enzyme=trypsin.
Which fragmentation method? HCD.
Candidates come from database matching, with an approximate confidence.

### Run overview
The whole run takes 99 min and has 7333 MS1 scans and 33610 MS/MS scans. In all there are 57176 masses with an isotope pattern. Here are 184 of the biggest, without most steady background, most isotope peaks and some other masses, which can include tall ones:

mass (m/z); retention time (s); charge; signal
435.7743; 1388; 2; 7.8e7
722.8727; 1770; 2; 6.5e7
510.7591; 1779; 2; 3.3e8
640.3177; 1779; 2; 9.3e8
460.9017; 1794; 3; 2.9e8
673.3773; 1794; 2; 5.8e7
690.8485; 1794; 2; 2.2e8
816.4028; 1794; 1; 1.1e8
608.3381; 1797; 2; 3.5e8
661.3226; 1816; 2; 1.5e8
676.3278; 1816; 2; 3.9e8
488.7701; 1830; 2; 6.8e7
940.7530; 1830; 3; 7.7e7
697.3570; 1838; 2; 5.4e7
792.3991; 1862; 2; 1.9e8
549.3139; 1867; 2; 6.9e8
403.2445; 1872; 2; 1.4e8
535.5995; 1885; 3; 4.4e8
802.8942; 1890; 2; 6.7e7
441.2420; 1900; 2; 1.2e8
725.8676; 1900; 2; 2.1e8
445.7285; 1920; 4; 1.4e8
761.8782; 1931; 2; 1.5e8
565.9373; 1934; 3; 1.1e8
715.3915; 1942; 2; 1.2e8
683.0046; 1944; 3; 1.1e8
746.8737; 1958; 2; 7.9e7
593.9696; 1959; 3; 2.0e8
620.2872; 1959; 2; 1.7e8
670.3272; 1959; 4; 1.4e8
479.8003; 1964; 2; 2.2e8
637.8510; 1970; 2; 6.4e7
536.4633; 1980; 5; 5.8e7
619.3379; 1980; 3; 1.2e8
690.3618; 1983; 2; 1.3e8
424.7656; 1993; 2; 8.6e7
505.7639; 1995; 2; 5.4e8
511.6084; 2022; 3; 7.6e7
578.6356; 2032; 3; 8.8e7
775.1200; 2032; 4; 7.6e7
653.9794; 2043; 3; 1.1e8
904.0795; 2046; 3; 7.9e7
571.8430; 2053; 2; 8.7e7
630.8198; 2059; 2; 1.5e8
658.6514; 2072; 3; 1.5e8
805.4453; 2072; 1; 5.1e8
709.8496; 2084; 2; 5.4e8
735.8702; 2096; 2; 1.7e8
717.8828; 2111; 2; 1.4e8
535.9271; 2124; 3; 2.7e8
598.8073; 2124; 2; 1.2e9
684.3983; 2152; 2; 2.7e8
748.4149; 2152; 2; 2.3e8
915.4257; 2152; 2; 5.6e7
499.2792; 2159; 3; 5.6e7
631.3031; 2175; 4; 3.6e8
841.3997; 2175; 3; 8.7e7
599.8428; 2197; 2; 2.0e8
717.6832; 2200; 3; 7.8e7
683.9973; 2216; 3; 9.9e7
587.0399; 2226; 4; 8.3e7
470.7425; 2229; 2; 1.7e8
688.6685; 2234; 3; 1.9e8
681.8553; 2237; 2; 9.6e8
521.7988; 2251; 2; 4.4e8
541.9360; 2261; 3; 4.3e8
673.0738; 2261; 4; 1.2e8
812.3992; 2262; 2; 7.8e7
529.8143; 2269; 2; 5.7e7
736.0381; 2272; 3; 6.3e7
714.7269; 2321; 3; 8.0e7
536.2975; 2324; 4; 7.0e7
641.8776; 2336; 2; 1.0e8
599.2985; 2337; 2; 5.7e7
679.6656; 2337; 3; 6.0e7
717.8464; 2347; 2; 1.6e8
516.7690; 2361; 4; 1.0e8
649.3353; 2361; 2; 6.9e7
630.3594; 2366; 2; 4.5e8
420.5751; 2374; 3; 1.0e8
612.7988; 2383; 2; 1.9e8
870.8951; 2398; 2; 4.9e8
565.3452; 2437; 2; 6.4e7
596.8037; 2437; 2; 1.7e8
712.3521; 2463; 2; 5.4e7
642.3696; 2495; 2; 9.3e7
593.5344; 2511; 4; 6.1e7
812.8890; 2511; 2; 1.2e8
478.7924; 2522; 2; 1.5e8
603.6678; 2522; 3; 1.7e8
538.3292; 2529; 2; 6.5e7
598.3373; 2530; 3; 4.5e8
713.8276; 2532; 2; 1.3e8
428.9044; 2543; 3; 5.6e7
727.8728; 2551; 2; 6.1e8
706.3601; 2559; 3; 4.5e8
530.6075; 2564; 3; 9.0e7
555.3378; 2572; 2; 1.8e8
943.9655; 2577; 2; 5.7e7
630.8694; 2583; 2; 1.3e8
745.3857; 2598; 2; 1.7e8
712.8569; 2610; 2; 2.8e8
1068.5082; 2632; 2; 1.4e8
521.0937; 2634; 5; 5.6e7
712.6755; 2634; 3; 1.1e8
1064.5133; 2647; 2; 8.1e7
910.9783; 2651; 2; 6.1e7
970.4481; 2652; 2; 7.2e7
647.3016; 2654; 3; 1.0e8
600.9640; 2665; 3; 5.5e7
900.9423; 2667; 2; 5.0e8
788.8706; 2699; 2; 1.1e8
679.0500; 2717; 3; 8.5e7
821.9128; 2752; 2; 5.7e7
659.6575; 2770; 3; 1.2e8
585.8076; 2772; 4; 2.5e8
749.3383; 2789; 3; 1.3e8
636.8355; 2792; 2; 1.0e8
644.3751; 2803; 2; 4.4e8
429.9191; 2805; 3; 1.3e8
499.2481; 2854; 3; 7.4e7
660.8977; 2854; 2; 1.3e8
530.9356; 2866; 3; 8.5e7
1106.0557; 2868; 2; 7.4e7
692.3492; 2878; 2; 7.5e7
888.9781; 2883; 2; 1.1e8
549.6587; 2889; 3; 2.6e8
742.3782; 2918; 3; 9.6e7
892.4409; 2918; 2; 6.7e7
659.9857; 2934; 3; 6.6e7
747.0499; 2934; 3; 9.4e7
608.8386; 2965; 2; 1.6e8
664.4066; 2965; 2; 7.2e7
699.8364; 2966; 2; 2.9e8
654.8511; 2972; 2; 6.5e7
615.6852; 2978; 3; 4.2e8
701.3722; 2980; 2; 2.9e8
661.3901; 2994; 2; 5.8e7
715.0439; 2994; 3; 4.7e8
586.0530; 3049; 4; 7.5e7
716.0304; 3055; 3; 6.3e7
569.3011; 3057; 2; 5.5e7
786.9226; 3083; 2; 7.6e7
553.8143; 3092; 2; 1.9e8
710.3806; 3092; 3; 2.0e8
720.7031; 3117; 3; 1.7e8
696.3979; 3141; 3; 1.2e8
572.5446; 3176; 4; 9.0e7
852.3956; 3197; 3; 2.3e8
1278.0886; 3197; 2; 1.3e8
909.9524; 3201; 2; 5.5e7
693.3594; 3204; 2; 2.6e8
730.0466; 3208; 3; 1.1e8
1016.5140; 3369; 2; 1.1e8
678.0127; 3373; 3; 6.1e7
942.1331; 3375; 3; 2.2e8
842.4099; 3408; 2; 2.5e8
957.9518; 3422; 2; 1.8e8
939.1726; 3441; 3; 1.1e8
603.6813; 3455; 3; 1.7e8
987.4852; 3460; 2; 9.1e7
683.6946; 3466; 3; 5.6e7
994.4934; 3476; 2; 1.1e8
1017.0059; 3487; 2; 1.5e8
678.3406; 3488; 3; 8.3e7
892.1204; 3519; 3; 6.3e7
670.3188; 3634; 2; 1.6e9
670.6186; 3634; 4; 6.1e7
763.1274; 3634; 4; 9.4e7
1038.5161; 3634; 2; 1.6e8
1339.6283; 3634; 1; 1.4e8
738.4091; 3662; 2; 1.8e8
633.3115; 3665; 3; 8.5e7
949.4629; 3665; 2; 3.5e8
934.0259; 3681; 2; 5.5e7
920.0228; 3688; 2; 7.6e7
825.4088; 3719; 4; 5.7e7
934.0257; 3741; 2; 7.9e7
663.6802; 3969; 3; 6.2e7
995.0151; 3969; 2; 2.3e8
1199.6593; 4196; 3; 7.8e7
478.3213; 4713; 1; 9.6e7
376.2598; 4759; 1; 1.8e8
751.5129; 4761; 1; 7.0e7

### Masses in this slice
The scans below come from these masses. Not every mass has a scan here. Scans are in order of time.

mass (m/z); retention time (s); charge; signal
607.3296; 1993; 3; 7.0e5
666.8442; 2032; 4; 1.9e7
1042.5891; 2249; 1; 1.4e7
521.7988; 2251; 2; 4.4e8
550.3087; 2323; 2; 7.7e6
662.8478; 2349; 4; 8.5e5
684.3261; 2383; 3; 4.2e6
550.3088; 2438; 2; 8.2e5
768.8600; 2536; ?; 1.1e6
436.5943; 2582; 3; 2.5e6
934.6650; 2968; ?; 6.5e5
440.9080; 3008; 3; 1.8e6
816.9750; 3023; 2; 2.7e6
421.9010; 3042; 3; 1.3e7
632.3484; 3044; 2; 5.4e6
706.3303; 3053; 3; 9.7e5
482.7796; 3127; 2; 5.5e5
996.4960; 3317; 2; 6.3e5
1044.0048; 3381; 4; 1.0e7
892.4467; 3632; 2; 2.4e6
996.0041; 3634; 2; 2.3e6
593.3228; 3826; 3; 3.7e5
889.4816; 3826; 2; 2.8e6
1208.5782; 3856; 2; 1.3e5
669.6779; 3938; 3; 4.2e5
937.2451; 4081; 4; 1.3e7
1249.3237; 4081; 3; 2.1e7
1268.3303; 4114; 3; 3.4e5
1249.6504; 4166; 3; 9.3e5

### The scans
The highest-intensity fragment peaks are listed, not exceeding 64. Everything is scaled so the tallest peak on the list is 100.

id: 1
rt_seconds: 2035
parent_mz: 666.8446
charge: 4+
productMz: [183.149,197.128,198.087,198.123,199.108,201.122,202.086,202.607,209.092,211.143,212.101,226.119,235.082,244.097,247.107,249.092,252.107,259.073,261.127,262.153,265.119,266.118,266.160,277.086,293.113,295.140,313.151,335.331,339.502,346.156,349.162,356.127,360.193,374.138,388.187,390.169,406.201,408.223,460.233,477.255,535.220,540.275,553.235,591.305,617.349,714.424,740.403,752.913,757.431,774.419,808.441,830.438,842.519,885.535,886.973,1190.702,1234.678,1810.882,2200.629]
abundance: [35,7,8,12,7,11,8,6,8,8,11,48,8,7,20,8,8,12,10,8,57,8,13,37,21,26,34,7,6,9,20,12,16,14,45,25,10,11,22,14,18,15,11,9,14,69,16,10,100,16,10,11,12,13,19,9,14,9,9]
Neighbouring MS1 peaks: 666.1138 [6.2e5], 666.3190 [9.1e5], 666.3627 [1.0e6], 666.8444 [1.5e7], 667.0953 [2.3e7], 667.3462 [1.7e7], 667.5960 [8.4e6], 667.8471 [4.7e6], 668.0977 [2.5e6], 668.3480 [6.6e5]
Peak annotations:
a2: 265.119
b2: 293.113
int(PQS-H2O): 295.140
int(PQS): 313.151
int(PNH): 349.162
int(M[+15.9949]EP-H2O): 356.127
int(M[+15.9949]EP): 374.138
b3-H2O: 388.187
int(LM[+15.9949]E): 390.169
b3: 406.201
int(PNHK): 477.255
b4-H2O: 535.220
int(PQSIN): 540.275
b4: 553.235
y10^2: 617.349
y6-NH3: 740.403
y6: 757.431
y13^2: 774.419
y7: 885.535
y15^2: 886.973
First choice: EYLM[+15.9949]EPLPQSINPNHKPSNK[+43.0058]LR, probability 0.30; else EYLM[+15.9949]EPLPQSINPNHK[+43.0058]PSNKLR, probability 0.05

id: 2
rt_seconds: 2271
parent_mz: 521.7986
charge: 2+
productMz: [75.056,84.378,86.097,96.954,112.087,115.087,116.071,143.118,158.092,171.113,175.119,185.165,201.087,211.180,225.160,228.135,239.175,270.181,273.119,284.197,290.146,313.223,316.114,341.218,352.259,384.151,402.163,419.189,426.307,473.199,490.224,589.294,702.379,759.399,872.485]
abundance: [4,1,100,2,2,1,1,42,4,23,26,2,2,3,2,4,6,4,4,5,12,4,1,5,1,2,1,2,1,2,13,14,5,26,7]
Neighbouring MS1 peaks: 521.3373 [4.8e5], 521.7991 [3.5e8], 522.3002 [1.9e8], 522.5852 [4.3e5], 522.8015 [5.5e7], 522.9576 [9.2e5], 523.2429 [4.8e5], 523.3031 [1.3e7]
Peak annotations:
immonium L/I: 86.097
immonium R-NH3: 112.087
a2: 143.118
y1-NH3: 158.092
b2: 171.113
y1: 175.119
int(AE): 201.087
int(GLV): 270.181
y2-NH3: 273.119
b3: 284.197
y2: 290.146
a4: 313.223
int(AED): 316.114
b4: 341.218
y3-NH3: 402.163
y3: 419.189
y4-NH3: 473.199
y4: 490.224
y5: 589.294
y6: 702.379
y7: 759.399
y8: 872.485
First choice: GIIGLVAEDR, probability 0.99

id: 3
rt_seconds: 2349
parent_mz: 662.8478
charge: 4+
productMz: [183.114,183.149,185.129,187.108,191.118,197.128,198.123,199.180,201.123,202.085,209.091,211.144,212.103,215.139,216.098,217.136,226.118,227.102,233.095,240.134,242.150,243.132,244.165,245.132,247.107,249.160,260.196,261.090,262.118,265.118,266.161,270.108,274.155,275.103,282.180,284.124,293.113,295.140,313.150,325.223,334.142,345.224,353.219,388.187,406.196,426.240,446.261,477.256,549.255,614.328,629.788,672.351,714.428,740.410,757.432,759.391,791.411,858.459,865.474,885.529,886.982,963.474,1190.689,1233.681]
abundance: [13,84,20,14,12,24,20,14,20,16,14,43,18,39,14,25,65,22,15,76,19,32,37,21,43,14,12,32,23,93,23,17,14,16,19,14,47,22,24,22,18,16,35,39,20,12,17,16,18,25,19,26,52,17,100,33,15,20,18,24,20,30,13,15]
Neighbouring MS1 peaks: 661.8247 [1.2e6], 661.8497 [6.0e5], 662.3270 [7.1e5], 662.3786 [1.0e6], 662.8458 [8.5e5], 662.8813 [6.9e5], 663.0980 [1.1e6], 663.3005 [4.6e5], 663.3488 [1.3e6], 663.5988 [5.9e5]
Peak annotations:
a2: 265.118
b2-H2O: 275.103
b2: 293.113
int(PQS-H2O): 295.140
int(PQS): 313.150
b3-H2O: 388.187
b3: 406.196
int(PNHK): 477.256
y6-NH3: 740.410
y6: 757.432
y7: 885.529
y15^2: 886.982
y10: 1233.681
First choice: EYLMEPLPQSINPNHKPSNK[+43.0058]LR, probability 0.25; else EYLMEPLPQSINPNHK[+43.0058]PSNKLR, probability 0.10

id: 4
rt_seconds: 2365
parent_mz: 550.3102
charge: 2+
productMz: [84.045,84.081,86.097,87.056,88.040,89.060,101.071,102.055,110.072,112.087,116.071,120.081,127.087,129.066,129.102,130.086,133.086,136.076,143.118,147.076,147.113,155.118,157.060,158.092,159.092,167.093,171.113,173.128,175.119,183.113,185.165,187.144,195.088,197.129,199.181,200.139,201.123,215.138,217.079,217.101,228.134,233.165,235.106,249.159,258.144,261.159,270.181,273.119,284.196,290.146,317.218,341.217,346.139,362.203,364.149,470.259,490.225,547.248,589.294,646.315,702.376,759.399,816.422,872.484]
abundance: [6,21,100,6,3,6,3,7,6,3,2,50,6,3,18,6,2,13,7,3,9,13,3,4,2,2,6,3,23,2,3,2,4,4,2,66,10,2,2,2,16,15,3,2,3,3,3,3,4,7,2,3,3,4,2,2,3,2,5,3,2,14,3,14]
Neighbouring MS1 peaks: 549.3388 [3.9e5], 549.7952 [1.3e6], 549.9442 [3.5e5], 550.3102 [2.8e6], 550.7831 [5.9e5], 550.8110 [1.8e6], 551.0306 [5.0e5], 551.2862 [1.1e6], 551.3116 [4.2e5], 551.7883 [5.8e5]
Relative to scan 2, this peptide measures about 57.02 Da heavier. The peaks in common include that scan's y1, y2, y4, y5, y6, y7 and y8. Moved by the same mass: that scan's b2 to 228.134, b3 to 341.217.
Peak annotations:
immonium E-H2O: 84.045
immonium L/I: 86.097
a1: 87.056
immonium D: 88.040
immonium E: 102.055
immonium R-NH3: 112.087
int(IG-CO): 143.118
y1-NH3: 158.092
int(IG): 171.113
y1: 175.119
a2: 200.139
b2: 228.134
int(GLV): 270.181
y2-NH3: 273.119
int(IIG): 284.196
y2: 290.146
b3: 341.217
y4: 490.225
y5: 589.294
y6: 702.376
y7: 759.399
y8: 872.484
First choice: [+57.0215]-GIIGLVAEDR, probability 0.70

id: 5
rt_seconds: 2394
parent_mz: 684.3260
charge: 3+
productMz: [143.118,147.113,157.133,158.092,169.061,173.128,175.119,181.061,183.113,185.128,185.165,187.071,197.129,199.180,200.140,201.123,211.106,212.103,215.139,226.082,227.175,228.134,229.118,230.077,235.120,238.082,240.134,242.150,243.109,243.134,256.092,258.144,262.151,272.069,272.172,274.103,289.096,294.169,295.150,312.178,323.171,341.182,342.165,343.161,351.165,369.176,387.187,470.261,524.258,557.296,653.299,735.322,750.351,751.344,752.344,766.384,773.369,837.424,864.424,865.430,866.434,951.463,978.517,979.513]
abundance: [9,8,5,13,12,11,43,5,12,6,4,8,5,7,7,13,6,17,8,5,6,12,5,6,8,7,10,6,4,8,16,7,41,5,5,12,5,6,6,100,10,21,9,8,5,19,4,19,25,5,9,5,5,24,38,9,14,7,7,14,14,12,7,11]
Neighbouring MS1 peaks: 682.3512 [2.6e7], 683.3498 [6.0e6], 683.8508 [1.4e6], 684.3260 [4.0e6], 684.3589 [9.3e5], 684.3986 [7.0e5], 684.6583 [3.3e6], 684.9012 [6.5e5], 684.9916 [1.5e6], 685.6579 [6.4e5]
Peak annotations:
y1-NH3: 158.092
y1: 175.119
a2: 200.140
b2-NH3: 211.106
b2: 228.134
y2-H2O: 294.169
y2-NH3: 295.150
y2: 312.178
int(N[+0.9840]IN): 343.161
y4: 524.258
y5: 653.299
y6: 766.384
y7: 837.424
y8: 951.463
First choice: LNQC[+57.0215]QLDN[+0.9840]INALEPDHR, probability 0.40; else LNQC[+57.0215]Q[+0.9840]LDNINALEPDHR, probability 0.25; else LNQ[+0.9840]C[+57.0215]QLDNINALEPDHR, probability 0.20; else LN[+0.9840]QC[+57.0215]QLDNINALEPDHR, probability 0.05

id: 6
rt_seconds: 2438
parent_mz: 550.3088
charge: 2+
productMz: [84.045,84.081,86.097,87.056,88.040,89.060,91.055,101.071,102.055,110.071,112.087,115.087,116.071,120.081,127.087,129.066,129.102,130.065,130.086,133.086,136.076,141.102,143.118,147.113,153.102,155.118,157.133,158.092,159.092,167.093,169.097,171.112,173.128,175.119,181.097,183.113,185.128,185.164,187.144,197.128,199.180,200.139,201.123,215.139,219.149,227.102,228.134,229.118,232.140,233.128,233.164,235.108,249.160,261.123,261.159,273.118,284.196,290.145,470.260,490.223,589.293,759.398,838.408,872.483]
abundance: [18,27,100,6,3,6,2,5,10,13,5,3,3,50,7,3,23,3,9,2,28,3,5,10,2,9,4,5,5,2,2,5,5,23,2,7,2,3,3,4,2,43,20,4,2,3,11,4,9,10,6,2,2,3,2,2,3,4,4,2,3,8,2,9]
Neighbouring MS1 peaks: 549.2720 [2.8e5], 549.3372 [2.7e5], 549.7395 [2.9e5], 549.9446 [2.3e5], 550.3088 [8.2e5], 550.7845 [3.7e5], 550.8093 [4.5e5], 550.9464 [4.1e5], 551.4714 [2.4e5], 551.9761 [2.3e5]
Compared with scan 2, the neutral mass is about 57.02 Da heavier. The peaks in common include that scan's y1, y2, y4, y5, y7 and y8. Moved by the same mass: scan 2's b2 to 228.134.
Peak annotations:
immonium E-H2O: 84.045
immonium L/I: 86.097
a1: 87.056
immonium D: 88.040
immonium E: 102.055
immonium R-NH3: 112.087
y1-NH3: 158.092
y1: 175.119
a2: 200.139
b2: 228.134
y2-NH3: 273.118
int(IIG): 284.196
y2: 290.145
y4: 490.223
y5: 589.293
y7: 759.398
y8: 872.483
First choice: [+57.0215]-GIIGLVAEDR, probability 0.70

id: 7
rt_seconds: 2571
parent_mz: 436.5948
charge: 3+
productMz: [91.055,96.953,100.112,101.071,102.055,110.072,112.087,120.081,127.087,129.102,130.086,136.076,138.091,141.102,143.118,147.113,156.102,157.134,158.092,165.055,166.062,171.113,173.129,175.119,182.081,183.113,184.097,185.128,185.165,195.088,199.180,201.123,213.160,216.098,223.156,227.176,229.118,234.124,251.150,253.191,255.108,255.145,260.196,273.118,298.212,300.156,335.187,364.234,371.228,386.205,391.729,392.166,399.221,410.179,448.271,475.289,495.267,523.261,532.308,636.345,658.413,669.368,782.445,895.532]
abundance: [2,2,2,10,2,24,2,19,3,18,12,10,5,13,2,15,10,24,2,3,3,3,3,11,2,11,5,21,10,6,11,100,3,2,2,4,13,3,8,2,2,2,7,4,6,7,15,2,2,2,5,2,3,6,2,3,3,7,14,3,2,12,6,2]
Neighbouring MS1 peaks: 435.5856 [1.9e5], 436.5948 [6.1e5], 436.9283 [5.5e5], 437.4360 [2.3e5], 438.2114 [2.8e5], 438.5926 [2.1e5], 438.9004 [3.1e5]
Peak annotations:
immonium Q: 101.071
immonium H: 110.072
y1-H2O: 129.102
y1-NH3: 130.086
y1: 147.113
int(LA-CO): 157.134
int(LA): 185.128
int(HG): 195.088
int(LI-CO): 199.180
a2: 201.123
int(SQ): 216.098
int(LH-CO): 223.156
int(LI): 227.176
b2: 229.118
int(LH): 251.150
int(GSQ-H2O): 255.108
y2: 260.196
int(GSQ): 273.118
int(LAL): 298.212
b3: 300.156
y6^2: 335.187
int(ILH): 364.234
y3-NH3: 371.228
int(GSQL): 386.205
y7^2: 391.729
int(HGSQ): 410.179
y8^2: 448.271
y4: 475.289
y5: 532.308
y6: 669.368
y7: 782.445
y8: 895.532
First choice: DLALILHGSQLK, probability 0.99

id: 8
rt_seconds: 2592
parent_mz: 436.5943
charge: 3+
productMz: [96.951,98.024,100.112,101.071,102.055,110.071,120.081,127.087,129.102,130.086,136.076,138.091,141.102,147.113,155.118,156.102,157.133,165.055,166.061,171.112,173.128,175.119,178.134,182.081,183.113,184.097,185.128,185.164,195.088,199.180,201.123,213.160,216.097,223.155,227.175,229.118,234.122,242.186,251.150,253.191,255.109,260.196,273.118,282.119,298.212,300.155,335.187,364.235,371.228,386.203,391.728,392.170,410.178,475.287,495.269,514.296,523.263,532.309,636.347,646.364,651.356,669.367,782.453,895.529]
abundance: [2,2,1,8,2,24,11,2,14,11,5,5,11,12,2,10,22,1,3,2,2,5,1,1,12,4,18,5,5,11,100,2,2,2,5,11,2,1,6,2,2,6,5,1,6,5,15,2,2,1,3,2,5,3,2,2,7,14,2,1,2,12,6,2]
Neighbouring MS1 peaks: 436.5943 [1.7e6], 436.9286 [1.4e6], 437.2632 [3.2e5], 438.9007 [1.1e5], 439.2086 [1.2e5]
The same precursor as scan 7 and at about the same time. The peaks in common include that scan's y2, y4, y5, y6, y6^2, y7, y7^2 and y8.
Peak annotations:
immonium Q: 101.071
immonium H: 110.071
y1-H2O: 129.102
y1-NH3: 130.086
y1: 147.113
int(LA-CO): 157.133
int(LA): 185.128
int(HG): 195.088
int(LI-CO): 199.180
a2: 201.123
int(SQ): 216.097
int(LH-CO): 223.155
int(LI): 227.175
b2: 229.118
y2-H2O: 242.186
int(LH): 251.150
int(GSQ-H2O): 255.109
y2: 260.196
int(GSQ): 273.118
int(HGS): 282.119
int(LAL): 298.212
b3: 300.155
y6^2: 335.187
int(ILH): 364.235
y3-NH3: 371.228
int(GSQL): 386.203
y7^2: 391.728
int(HGSQ): 410.178
y4: 475.287
y5-H2O: 514.296
y5: 532.309
y6-H2O: 651.356
y6: 669.367
y7: 782.453
y8: 895.529
First choice: DLALILHGSQLK, probability 0.99

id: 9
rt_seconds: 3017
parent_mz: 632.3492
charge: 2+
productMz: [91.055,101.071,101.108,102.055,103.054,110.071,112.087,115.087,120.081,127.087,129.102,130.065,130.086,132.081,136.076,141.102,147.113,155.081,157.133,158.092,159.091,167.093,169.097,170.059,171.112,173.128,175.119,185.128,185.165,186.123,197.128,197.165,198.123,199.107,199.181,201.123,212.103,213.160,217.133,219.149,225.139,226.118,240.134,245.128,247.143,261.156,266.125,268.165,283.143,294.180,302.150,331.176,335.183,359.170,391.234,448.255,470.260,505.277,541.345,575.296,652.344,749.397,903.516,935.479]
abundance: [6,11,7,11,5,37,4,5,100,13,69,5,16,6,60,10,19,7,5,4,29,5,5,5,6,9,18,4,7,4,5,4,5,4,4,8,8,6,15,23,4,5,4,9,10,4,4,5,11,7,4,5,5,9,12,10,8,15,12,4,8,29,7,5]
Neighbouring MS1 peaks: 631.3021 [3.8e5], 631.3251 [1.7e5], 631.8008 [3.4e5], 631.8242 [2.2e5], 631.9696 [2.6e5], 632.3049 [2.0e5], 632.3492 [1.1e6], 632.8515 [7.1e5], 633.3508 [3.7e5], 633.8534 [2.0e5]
Peak annotations:
a1: 101.108
immonium F: 120.081
y1-H2O: 129.102
y1-NH3: 130.086
y1: 147.113
immonium W: 159.091
b2-H2O: 198.123
b2-NH3: 199.107
int(GGP): 212.103
y2: 294.180
int(PFG): 302.150
int(PFGG): 359.170
y3: 391.234
y4: 448.255
y5: 505.277
y6: 652.344
y7: 749.397
y8: 935.479
First choice: KSLWPFGGPFK, probability 0.99

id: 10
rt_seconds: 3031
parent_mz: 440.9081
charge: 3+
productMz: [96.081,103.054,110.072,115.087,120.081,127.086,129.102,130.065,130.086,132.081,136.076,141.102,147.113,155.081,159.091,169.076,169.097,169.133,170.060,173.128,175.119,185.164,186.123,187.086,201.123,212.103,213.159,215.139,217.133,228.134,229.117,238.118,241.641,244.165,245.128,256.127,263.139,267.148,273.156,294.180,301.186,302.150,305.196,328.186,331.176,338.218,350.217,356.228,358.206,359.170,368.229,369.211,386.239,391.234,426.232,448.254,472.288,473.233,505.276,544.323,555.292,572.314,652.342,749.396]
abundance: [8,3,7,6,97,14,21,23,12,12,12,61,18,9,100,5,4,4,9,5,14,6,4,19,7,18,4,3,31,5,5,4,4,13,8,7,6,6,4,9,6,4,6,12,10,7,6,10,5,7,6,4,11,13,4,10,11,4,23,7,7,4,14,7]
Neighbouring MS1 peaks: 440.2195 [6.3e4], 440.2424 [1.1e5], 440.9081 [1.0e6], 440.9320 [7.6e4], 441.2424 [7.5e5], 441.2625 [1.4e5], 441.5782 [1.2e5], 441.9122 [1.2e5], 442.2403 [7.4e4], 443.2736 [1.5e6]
Against scan 9, the neutral mass is about 57.02 Da heavier. The peaks in common include scan 9's y1, y2, y3, y4, y5, y6 and y7.
Peak annotations:
immonium F: 120.081
int(GP-CO): 127.086
y1-H2O: 129.102
y1-NH3: 130.086
y1: 147.113
int(GP): 155.081
immonium W: 159.091
int(SL-CO): 173.128
b1: 186.123
int(SL): 201.123
int(GGP): 212.103
int(PF-CO): 217.133
int(PF): 245.128
b2-NH3: 256.127
b2: 273.156
y2: 294.180
int(PFG): 302.150
int(PFGG): 359.170
b3-H2O: 368.229
b3-NH3: 369.211
b3: 386.239
y3: 391.234
y4: 448.254
y5: 505.276
a4: 544.323
b4-NH3: 555.292
b4: 572.314
y6: 652.342
y7: 749.396
First choice: [+57.0215]-KSLWPFGGPFK, probability 0.60; else K[+57.0215]SLWPFGGPFK, probability 0.25

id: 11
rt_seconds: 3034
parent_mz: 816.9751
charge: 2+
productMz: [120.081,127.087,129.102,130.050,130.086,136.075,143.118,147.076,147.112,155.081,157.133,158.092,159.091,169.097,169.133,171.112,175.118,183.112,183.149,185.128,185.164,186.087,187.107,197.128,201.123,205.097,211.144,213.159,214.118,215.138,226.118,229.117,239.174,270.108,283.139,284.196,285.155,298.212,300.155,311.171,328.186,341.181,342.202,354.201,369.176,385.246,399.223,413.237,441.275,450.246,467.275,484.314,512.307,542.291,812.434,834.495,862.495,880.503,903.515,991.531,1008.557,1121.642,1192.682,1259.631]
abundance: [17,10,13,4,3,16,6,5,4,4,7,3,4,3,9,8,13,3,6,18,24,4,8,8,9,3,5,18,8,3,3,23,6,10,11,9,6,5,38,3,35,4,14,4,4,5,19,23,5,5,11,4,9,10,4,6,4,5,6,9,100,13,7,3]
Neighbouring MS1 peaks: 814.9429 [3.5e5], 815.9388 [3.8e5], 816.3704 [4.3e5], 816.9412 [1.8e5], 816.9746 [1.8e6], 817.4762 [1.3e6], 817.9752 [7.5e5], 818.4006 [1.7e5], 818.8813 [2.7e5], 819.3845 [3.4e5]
Peak annotations:
y1-NH3: 130.050
y1: 147.076
a2: 185.164
b2: 213.159
int(PGQ): 283.139
int(LAI): 298.212
int(DLA): 300.155
int(PVN): 311.171
b3: 328.186
int(LDL): 342.202
int(LDLA): 413.237
b4: 441.275
int(PVNR): 467.275
a5: 484.314
b5: 512.307
y5: 542.291
y7: 812.434
y9-NH3: 991.531
y9: 1008.557
y10: 1121.642
y11: 1192.682
First choice: VLDLAIPVNRPGQLQ, probability 0.35; else VLDLAIPVNRPGQIQ, probability 0.30; else VLDLALPVNRPGQLQ, probability 0.30

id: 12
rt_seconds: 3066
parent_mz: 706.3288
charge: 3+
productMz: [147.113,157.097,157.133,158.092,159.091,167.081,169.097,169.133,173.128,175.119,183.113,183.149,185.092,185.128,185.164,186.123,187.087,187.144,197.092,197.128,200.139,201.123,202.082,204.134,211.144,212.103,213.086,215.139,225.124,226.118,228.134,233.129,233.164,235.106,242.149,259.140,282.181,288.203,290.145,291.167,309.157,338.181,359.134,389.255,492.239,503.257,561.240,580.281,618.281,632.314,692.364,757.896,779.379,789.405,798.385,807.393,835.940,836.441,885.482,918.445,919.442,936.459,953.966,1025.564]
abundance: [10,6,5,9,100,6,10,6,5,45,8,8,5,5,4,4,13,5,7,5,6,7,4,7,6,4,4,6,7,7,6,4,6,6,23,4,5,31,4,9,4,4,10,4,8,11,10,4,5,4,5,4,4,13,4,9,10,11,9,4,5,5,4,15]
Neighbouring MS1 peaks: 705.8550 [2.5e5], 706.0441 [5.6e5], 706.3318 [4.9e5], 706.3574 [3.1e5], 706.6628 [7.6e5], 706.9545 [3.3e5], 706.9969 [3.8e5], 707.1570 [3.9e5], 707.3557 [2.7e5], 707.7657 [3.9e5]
Peak annotations:
y1: 147.113
immonium W: 159.091
y2-H2O: 186.123
y2: 204.134
y3: 291.167
b3: 359.134
y5: 492.239
int(PPGHGD): 561.240
y7: 692.364
y8: 789.405
y16^2: 798.385
y9-NH3: 919.442
First choice: DGWYPPGHGDVFPSLSNSGK, probability 0.90

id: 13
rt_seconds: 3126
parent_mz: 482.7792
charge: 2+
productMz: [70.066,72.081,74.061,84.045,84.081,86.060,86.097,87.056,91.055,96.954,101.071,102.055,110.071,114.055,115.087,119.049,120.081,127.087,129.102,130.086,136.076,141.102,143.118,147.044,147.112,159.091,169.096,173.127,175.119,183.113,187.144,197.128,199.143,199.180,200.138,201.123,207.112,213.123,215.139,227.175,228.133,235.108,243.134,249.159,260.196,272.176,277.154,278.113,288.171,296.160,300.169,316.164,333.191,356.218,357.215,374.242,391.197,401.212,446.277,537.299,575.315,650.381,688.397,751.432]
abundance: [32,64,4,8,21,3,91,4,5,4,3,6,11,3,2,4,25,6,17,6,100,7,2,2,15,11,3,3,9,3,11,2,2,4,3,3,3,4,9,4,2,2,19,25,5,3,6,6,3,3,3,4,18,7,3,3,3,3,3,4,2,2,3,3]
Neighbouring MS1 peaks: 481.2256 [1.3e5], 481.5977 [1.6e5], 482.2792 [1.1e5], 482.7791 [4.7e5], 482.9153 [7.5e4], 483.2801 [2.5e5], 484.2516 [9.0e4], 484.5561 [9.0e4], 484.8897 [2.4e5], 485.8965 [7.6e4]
Peak annotations:
immonium E-H2O: 84.045
immonium K-NH3: 84.081
immonium L/I: 86.097
immonium E: 102.055
y1-H2O: 129.102
y1-NH3: 130.086
immonium Y: 136.076
y1: 147.112
immonium W: 159.091
int(LI-CO): 199.180
int(IE-CO): 215.139
int(LI): 227.175
int(IE): 243.134
a2: 249.159
int(IW-CO): 272.176
b2: 277.154
int(IW): 300.169
y2-NH3: 316.164
y2: 333.191
int(LIE): 356.218
y3: 446.277
y4: 575.315
y5: 688.397
First choice: YLIEIWK, probability 0.80

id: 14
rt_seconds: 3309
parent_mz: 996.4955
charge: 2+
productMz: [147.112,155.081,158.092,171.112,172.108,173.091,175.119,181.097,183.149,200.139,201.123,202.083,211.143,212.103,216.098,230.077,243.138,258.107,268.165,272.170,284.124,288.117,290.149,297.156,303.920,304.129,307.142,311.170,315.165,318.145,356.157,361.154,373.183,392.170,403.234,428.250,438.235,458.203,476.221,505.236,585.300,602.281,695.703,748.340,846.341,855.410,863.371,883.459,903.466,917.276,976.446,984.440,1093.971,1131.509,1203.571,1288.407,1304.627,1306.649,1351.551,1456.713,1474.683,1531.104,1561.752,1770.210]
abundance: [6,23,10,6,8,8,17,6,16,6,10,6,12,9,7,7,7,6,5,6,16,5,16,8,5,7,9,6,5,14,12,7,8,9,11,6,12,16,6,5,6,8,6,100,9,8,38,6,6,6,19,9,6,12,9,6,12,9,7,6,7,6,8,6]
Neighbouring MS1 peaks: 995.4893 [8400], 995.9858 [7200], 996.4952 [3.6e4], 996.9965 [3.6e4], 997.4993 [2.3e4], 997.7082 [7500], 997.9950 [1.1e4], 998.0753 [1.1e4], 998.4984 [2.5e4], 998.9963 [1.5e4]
Peak annotations:
int(PG): 155.081
y1-NH3: 158.092
int(GL): 171.112
y1: 175.119
a2: 183.149
int(TV): 201.123
b2: 211.143
int(TN): 216.098
int(N[+0.9840]GG): 230.077
b3: 268.165
int(VTN-H2O): 297.156
int(VTN): 315.165
int(PGY): 318.145
y3: 392.170
int(VTNI): 428.250
y7: 748.340
y8-NH3: 846.341
y8: 863.371
b9: 903.466
y9: 976.446
y11: 1203.571
y12: 1304.627
y15: 1561.752
First choice: LPGYGTVTNIIN[+0.9840]GGLEC[+57.0215]GR, probability 0.99

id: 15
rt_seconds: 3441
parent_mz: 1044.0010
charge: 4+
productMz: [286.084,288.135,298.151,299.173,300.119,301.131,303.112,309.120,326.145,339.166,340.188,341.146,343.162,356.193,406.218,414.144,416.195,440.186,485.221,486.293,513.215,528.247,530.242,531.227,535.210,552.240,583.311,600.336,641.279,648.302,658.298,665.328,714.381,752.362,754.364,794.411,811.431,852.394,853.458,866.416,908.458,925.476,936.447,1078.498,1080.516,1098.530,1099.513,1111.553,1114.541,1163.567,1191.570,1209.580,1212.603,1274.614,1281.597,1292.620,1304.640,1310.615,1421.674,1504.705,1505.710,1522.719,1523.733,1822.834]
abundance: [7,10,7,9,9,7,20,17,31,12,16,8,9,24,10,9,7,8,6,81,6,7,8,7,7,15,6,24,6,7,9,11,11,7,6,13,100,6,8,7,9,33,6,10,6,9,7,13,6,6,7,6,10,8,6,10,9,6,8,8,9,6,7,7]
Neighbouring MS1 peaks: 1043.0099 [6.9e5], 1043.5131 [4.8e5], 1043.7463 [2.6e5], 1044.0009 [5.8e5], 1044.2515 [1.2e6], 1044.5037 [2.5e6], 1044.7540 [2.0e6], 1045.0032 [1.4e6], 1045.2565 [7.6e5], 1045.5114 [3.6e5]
Peak annotations:
int(TW): 288.135
int(INA): 299.173
int(WN): 301.131
int(QC[+71.0371]): 303.112
int(NPN): 326.145
b3-NH3: 339.166
int(LEP): 340.188
int(NPE): 341.146
int(LDN): 343.162
b3: 356.193
y7^2: 406.218
int(C[+71.0371]QL): 416.195
int(NPNN): 440.186
y4: 486.293
b4-NH3: 513.215
b4: 530.242
int(C[+71.0371]QLD): 531.227
int(PNNPE): 552.240
y5-NH3: 583.311
y5: 600.336
b5: 658.298
int(PNNPEL): 665.328
y6: 714.381
y7-NH3: 794.411
y7: 811.431
y8: 925.476
b16-H2O^2: 936.447
y9: 1111.553
b10-H2O: 1209.580
y10: 1212.603
b11-NH3: 1281.597
First choice: LNQC[+71.0371]QLDNINALEPDHRVESEAGLTETWNPNNPELK, probability 0.40

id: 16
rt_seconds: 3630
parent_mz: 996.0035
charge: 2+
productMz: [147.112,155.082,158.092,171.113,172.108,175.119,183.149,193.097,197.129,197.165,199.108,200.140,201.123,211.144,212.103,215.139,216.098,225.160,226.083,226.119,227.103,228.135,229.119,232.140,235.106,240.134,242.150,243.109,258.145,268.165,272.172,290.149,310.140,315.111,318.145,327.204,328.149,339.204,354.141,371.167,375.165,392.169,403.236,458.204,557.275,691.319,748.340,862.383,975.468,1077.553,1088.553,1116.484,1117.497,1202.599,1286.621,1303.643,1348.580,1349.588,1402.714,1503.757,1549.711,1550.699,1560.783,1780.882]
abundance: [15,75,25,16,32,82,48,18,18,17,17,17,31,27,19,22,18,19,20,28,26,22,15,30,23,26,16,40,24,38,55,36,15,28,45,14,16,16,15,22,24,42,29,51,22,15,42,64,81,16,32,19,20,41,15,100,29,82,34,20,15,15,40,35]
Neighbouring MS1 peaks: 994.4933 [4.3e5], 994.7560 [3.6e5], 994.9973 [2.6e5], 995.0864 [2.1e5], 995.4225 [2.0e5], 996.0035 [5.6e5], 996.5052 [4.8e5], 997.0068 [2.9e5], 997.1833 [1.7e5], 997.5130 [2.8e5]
Compared with scan 14, the neutral mass is about 0.98 Da lighter. Recurring here: scan 14's b2, b3, y1, y3 and y7. Shifted by that mass: scan 14's y8 to 862.383, y9 to 975.468, y11 to 1202.599, y12 to 1303.643, y15 to 1560.783.
Peak annotations:
int(PG): 155.082
y1-NH3: 158.092
int(GL): 171.113
y1: 175.119
a2: 183.149
int(NI-CO): 200.140
int(TV): 201.123
b2: 211.144
int(TN): 216.098
int(NI): 228.135
y2: 232.140
int(GTV-H2O): 240.134
int(GTV): 258.145
b3: 268.165
int(PGY): 318.145
int(PGYG): 375.165
y3: 392.169
y6: 691.319
y7: 748.340
y8: 862.383
y9: 975.468
y10: 1088.553
y11: 1202.599
y12-NH3: 1286.621
y12: 1303.643
y13: 1402.714
y14: 1503.757
y15: 1560.783
First choice: LPGYGTVTNIINGGLEC[+57.0215]GR, probability 0.99

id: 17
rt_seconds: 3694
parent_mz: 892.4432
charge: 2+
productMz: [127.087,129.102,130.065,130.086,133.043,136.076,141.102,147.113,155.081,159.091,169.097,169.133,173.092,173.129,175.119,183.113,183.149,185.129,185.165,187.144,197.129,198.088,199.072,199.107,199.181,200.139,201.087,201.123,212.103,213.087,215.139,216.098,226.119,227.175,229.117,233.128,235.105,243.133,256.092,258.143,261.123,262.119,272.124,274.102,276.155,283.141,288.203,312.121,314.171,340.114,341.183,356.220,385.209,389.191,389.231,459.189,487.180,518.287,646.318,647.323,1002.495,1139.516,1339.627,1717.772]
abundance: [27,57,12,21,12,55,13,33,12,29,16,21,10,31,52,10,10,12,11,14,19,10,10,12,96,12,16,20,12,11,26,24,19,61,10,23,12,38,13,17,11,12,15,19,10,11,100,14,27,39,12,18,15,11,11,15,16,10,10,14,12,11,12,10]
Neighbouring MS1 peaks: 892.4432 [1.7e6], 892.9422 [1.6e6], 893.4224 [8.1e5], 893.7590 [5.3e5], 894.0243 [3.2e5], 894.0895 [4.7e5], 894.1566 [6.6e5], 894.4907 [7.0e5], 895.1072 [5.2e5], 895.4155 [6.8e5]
Peak annotations:
y1-H2O: 129.102
y1-NH3: 130.086
immonium Y: 136.076
y1: 147.113
a2: 199.181
b2: 227.175
y2-H2O: 258.143
int(EAA): 272.124
y2: 276.155
int(LEA): 314.171
b3: 356.220
int(LEAA): 385.209
y4: 518.287
y5: 647.323
y9: 1139.516
y11-H2O: 1339.627
First choice: ILEAAFNTNYEEIEK, probability 0.99

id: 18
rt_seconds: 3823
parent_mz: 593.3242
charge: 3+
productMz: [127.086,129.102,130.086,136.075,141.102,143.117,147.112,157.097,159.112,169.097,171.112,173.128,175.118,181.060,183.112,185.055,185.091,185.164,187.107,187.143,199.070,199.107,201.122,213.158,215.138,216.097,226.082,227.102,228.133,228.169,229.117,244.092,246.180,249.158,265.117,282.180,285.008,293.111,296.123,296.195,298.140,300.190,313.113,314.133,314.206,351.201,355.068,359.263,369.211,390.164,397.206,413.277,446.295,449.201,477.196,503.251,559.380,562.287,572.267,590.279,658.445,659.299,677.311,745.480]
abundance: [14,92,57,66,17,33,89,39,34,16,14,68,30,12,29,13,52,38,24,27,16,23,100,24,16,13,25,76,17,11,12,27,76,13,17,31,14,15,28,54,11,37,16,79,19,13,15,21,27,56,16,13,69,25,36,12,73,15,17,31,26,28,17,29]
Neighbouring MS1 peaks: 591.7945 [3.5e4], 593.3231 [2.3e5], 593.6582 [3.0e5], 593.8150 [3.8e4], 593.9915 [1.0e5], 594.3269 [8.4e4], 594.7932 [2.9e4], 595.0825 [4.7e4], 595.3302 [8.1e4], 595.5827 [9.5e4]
Peak annotations:
y1-H2O: 129.102
y1-NH3: 130.086
immonium Y: 136.075
y1: 147.112
a2: 157.097
int(SV-CO): 159.112
int(SV-H2O): 169.097
int(LS-CO): 173.128
int(LS-H2O): 183.112
b2: 185.091
int(VI-CO): 185.164
int(SV): 187.107
int(PE-CO): 199.107
int(LS): 201.122
int(VI): 213.158
y4-NH3^2: 215.138
int(NE-CO): 216.097
int(NE-H2O): 226.082
int(PE): 227.102
int(LN): 228.133
y2-H2O: 228.169
int(NE): 244.092
y2: 246.180
int(EY-CO): 265.117
int(SVI-H2O): 282.180
int(EY): 293.111
b3-H2O: 296.123
int(LSL-H2O): 296.195
int(SVI): 300.190
b3: 314.133
int(LSL): 314.206
y3: 359.263
int(PEY): 390.164
int(VISL): 413.277
y4: 446.295
a4: 449.201
b4: 477.196
int(PEYL): 503.251
y5: 559.380
a5: 562.287
b5-H2O: 572.267
b5: 590.279
y6: 658.445
b6-H2O: 659.299
b6: 677.311
y7: 745.480
First choice: SPEYLSLNESVISLVK, probability 0.99

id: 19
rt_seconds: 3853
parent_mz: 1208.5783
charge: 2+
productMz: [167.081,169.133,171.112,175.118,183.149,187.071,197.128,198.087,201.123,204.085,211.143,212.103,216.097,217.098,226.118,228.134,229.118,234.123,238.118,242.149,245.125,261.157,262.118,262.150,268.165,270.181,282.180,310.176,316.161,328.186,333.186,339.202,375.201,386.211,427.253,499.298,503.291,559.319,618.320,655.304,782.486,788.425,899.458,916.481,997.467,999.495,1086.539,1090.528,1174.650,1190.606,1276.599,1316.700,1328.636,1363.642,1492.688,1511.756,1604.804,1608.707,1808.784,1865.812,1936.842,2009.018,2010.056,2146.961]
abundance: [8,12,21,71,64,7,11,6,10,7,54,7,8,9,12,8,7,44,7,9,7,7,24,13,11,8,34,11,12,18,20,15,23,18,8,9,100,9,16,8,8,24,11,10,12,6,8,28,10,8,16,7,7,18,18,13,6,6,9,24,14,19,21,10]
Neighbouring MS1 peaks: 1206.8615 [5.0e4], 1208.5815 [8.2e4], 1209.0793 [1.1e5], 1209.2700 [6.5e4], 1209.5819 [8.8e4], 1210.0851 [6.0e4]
Peak annotations:
int(VP-CO): 169.133
b2: 171.112
y1: 175.118
int(PL-CO): 183.149
int(VP): 197.128
int(AGS-H2O): 198.087
int(LD-CO): 201.123
int(PL): 211.143
int(AGS): 216.097
int(LD): 229.118
int(LAG): 242.149
y2-NH3: 245.125
y2: 262.150
b3: 270.181
int(PLA): 282.180
y3-NH3: 316.161
y3: 333.186
int(PLAG): 339.202
y5: 503.291
y6: 618.320
y8: 788.425
y9-NH3: 899.458
y9: 916.481
y10: 1090.528
y11: 1276.599
y12: 1363.642
y13: 1492.688
y16: 1808.784
y17: 1865.812
y18: 1936.842
y20: 2146.961
First choice: GLVPLAGSNDESWC[+71.0371]QGLDGLASR, probability 0.90

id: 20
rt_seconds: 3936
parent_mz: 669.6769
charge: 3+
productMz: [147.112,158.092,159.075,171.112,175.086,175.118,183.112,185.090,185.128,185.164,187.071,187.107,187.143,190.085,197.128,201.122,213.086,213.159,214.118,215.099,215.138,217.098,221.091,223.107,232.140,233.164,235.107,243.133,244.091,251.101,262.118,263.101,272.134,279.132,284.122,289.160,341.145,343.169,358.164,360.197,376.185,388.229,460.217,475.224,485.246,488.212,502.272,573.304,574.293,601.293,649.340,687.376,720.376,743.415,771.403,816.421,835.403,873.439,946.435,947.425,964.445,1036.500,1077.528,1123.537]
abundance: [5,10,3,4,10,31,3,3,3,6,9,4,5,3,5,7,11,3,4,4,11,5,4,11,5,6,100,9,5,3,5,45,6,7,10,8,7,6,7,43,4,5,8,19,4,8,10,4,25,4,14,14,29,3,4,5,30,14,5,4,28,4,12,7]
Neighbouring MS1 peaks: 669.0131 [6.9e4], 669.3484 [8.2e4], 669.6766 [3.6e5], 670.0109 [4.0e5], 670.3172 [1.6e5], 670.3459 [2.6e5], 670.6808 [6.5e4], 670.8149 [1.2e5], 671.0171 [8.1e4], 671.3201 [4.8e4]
Peak annotations:
y1-NH3: 158.092
b2: 171.112
y1: 175.118
y2: 232.140
int(DAG): 244.091
int(PDA): 284.122
int(PDAG): 341.145
y3-NH3: 343.169
y3: 360.197
y4: 475.224
int(PDAGF): 488.212
y5: 574.293
int(PDAGFI): 601.293
y6: 687.376
b8: 771.403
y7: 816.421
y8: 873.439
y9: 1036.500
y10: 1123.537
First choice: LGLPDAGFISYGEIVDQGR, probability 0.99
Probable second peptide in the scan: DFLEDAFNVNR (2+), giving b2 263.101, y2 289.160, b3 376.185, y3 388.229, y4 502.272, y5 649.340, y6 720.376, y7 835.403, y8 964.445, y9 1077.528

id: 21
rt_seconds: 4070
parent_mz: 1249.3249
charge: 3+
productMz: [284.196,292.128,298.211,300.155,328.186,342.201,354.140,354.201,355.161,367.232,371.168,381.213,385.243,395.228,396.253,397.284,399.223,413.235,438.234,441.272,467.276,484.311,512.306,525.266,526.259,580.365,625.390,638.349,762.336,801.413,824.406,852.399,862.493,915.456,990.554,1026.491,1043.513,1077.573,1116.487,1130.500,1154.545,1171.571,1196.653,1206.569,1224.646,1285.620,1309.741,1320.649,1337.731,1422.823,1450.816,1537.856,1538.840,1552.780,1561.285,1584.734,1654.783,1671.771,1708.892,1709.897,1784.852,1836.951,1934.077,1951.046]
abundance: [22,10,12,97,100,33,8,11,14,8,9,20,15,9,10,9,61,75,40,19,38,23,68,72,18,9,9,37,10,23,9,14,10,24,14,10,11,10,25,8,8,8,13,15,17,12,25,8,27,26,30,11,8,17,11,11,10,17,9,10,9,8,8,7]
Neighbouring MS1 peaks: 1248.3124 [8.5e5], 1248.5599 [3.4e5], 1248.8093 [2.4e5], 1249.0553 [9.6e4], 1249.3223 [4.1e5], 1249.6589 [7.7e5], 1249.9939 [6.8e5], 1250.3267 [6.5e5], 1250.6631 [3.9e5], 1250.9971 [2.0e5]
Peak annotations:
int(SGF): 292.128
int(LAI): 298.211
int(DLA): 300.155
b3: 328.186
int(LDL): 342.201
int(QNQ): 371.168
y3: 381.213
int(LDLA): 413.235
y4: 438.234
b4: 441.272
a5: 484.311
b5: 512.306
y5: 525.266
b6: 625.390
y6: 638.349
y7: 801.413
y8: 915.456
y9-NH3: 1026.491
y9: 1043.513
y10-NH3: 1154.545
y10: 1171.571
y11: 1285.620
y28-NH3^2: 1552.780
y28^2: 1561.285
y14: 1584.734
y15: 1671.771
y31^2: 1709.897
y16: 1784.852
First choice: VLDLAIPVNRPGQLQSFLLSGNQNQQNYLSGFSK, probability 0.90

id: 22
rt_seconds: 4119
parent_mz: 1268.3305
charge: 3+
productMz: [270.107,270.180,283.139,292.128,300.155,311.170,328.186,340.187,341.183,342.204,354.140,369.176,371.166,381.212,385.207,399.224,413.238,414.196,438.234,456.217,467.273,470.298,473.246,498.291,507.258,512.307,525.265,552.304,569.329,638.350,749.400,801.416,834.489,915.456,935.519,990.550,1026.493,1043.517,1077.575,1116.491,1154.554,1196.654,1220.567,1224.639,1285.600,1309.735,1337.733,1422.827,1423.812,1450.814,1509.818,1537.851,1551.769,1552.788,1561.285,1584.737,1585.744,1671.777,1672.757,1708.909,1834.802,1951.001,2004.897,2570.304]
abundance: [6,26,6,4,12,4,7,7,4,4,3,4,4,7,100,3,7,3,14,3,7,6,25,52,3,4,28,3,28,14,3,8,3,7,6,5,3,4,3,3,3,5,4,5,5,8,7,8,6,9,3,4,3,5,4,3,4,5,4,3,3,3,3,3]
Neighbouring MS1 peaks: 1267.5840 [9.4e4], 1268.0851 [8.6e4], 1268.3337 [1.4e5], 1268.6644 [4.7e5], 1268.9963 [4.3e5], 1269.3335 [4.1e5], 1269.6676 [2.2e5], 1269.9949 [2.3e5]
Peak annotations:
b2: 270.180
int(PGQ): 283.139
int(SGF): 292.128
int(DLA): 300.155
int(PVN): 311.170
int(LDL): 342.204
int(QNQ): 371.166
y3: 381.212
b3: 385.207
int(LDLA): 413.238
y4: 438.234
int(PVNR): 467.273
a4: 470.298
b4: 498.291
y5-H2O: 507.258
y5: 525.265
b5: 569.329
y6: 638.350
y7: 801.416
y8: 915.456
y9-NH3: 1026.493
y9: 1043.517
y10-NH3: 1154.554
y28-NH3^2: 1552.788
y28^2: 1561.285
y14: 1584.737
y14 M+1: 1585.744
y15: 1671.777
First choice: [+57.0215]-VLDLAIPVNRPGQLQSFLLSGNQNQQNYLSGFSK, probability 0.40

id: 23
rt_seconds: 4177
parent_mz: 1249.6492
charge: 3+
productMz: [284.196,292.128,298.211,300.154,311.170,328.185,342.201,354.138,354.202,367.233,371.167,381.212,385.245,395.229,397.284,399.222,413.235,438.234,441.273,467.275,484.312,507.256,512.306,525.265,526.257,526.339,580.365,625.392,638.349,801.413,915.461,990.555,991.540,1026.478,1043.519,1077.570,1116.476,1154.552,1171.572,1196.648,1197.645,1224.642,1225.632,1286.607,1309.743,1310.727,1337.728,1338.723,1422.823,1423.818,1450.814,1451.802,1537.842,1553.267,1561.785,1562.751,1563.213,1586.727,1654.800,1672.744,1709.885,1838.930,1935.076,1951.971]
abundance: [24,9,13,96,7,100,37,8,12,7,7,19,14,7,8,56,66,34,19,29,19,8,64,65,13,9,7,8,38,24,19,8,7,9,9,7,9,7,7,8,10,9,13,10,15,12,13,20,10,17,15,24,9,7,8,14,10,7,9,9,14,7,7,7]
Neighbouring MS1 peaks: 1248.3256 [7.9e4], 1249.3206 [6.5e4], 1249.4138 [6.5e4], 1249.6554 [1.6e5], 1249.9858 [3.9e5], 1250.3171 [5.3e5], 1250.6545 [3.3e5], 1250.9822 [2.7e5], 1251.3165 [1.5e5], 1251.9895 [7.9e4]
Relative to scan 21, this peptide measures about 0.97 Da heavier. The peaks in common include that scan's y3, y4, y5, y6, y7, y8, y9 and y10. Shifted by that mass, divided by the ion's charge: scan 21's y11 to 1286.607, y15 to 1672.744, y28^2 to 1561.785.
Peak annotations:
int(SGF): 292.128
int(LAI): 298.211
int(DLA): 300.154
y6-NH3^2: 311.170
b3: 328.185
int(LDL): 342.201
int(QQN): 371.167
y3: 381.212
int(LDLA): 413.235
y4: 438.234
b4: 441.273
int(PVNR): 467.275
a5: 484.312
y5-H2O: 507.256
b5: 512.306
y5: 525.265
b6: 625.392
y6: 638.349
y7: 801.413
y8: 915.461
y9-NH3: 1026.478
y9: 1043.519
y10-NH3: 1154.552
y10: 1171.572
y11: 1286.607
y28-NH3^2: 1553.267
y28^2: 1561.785
y15: 1672.744
First choice: VLDLAIPVNRPGQLQSFLLSGNQN[+0.9840]QQNYLSGFSK, probability 0.75; else VLDLAIPVNRPGQLQSFLLSGN[+0.9840]QNQQNYLSGFSK, probability 0.05

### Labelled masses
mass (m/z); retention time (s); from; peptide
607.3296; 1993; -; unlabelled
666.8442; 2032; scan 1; EYLM[+15.9949]EPLPQSINPNHKPSNK[+43.0058]LR (only a guess)
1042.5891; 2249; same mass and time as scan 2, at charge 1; GIIGLVAEDR
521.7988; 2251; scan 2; GIIGLVAEDR
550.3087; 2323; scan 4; [+57.0215]-GIIGLVAEDR (uncertain)
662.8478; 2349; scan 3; EYLMEPLPQSINPNHKPSNK[+43.0058]LR (only a guess)
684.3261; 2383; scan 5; LNQC[+57.0215]QLDN[+0.9840]INALEPDHR (site uncertain)
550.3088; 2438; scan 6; [+57.0215]-GIIGLVAEDR (uncertain)
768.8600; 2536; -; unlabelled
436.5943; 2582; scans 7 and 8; DLALILHGSQLK
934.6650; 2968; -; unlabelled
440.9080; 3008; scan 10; [+57.0215]-KSLWPFGGPFK (site uncertain)
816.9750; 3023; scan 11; VLDLAIPVNRPGQLQ (I or L uncertain)
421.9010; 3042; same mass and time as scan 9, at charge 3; KSLWPFGGPFK
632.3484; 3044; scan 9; KSLWPFGGPFK
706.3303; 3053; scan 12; DGWYPPGHGDVFPSLSNSGK
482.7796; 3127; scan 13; YLIEIWK (uncertain)
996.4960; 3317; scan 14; LPGYGTVTNIIN[+0.9840]GGLEC[+57.0215]GR
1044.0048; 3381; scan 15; LNQC[+71.0371]QLDNINALEPDHRVESEAGLTETWNPNNPELK (only a guess)
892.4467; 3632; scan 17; ILEAAFNTNYEEIEK
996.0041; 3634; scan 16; LPGYGTVTNIINGGLEC[+57.0215]GR
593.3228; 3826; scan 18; SPEYLSLNESVISLVK
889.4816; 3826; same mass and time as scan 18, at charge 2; SPEYLSLNESVISLVK
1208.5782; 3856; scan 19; GLVPLAGSNDESWC[+71.0371]QGLDGLASR
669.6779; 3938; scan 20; LGLPDAGFISYGEIVDQGR
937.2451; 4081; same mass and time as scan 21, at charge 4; VLDLAIPVNRPGQLQSFLLSGNQNQQNYLSGFSK
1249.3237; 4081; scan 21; VLDLAIPVNRPGQLQSFLLSGNQNQQNYLSGFSK
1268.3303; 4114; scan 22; [+57.0215]-VLDLAIPVNRPGQLQSFLLSGNQNQQNYLSGFSK (only a guess)
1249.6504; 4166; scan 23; VLDLAIPVNRPGQLQSFLLSGNQN[+0.9840]QQNYLSGFSK (uncertain)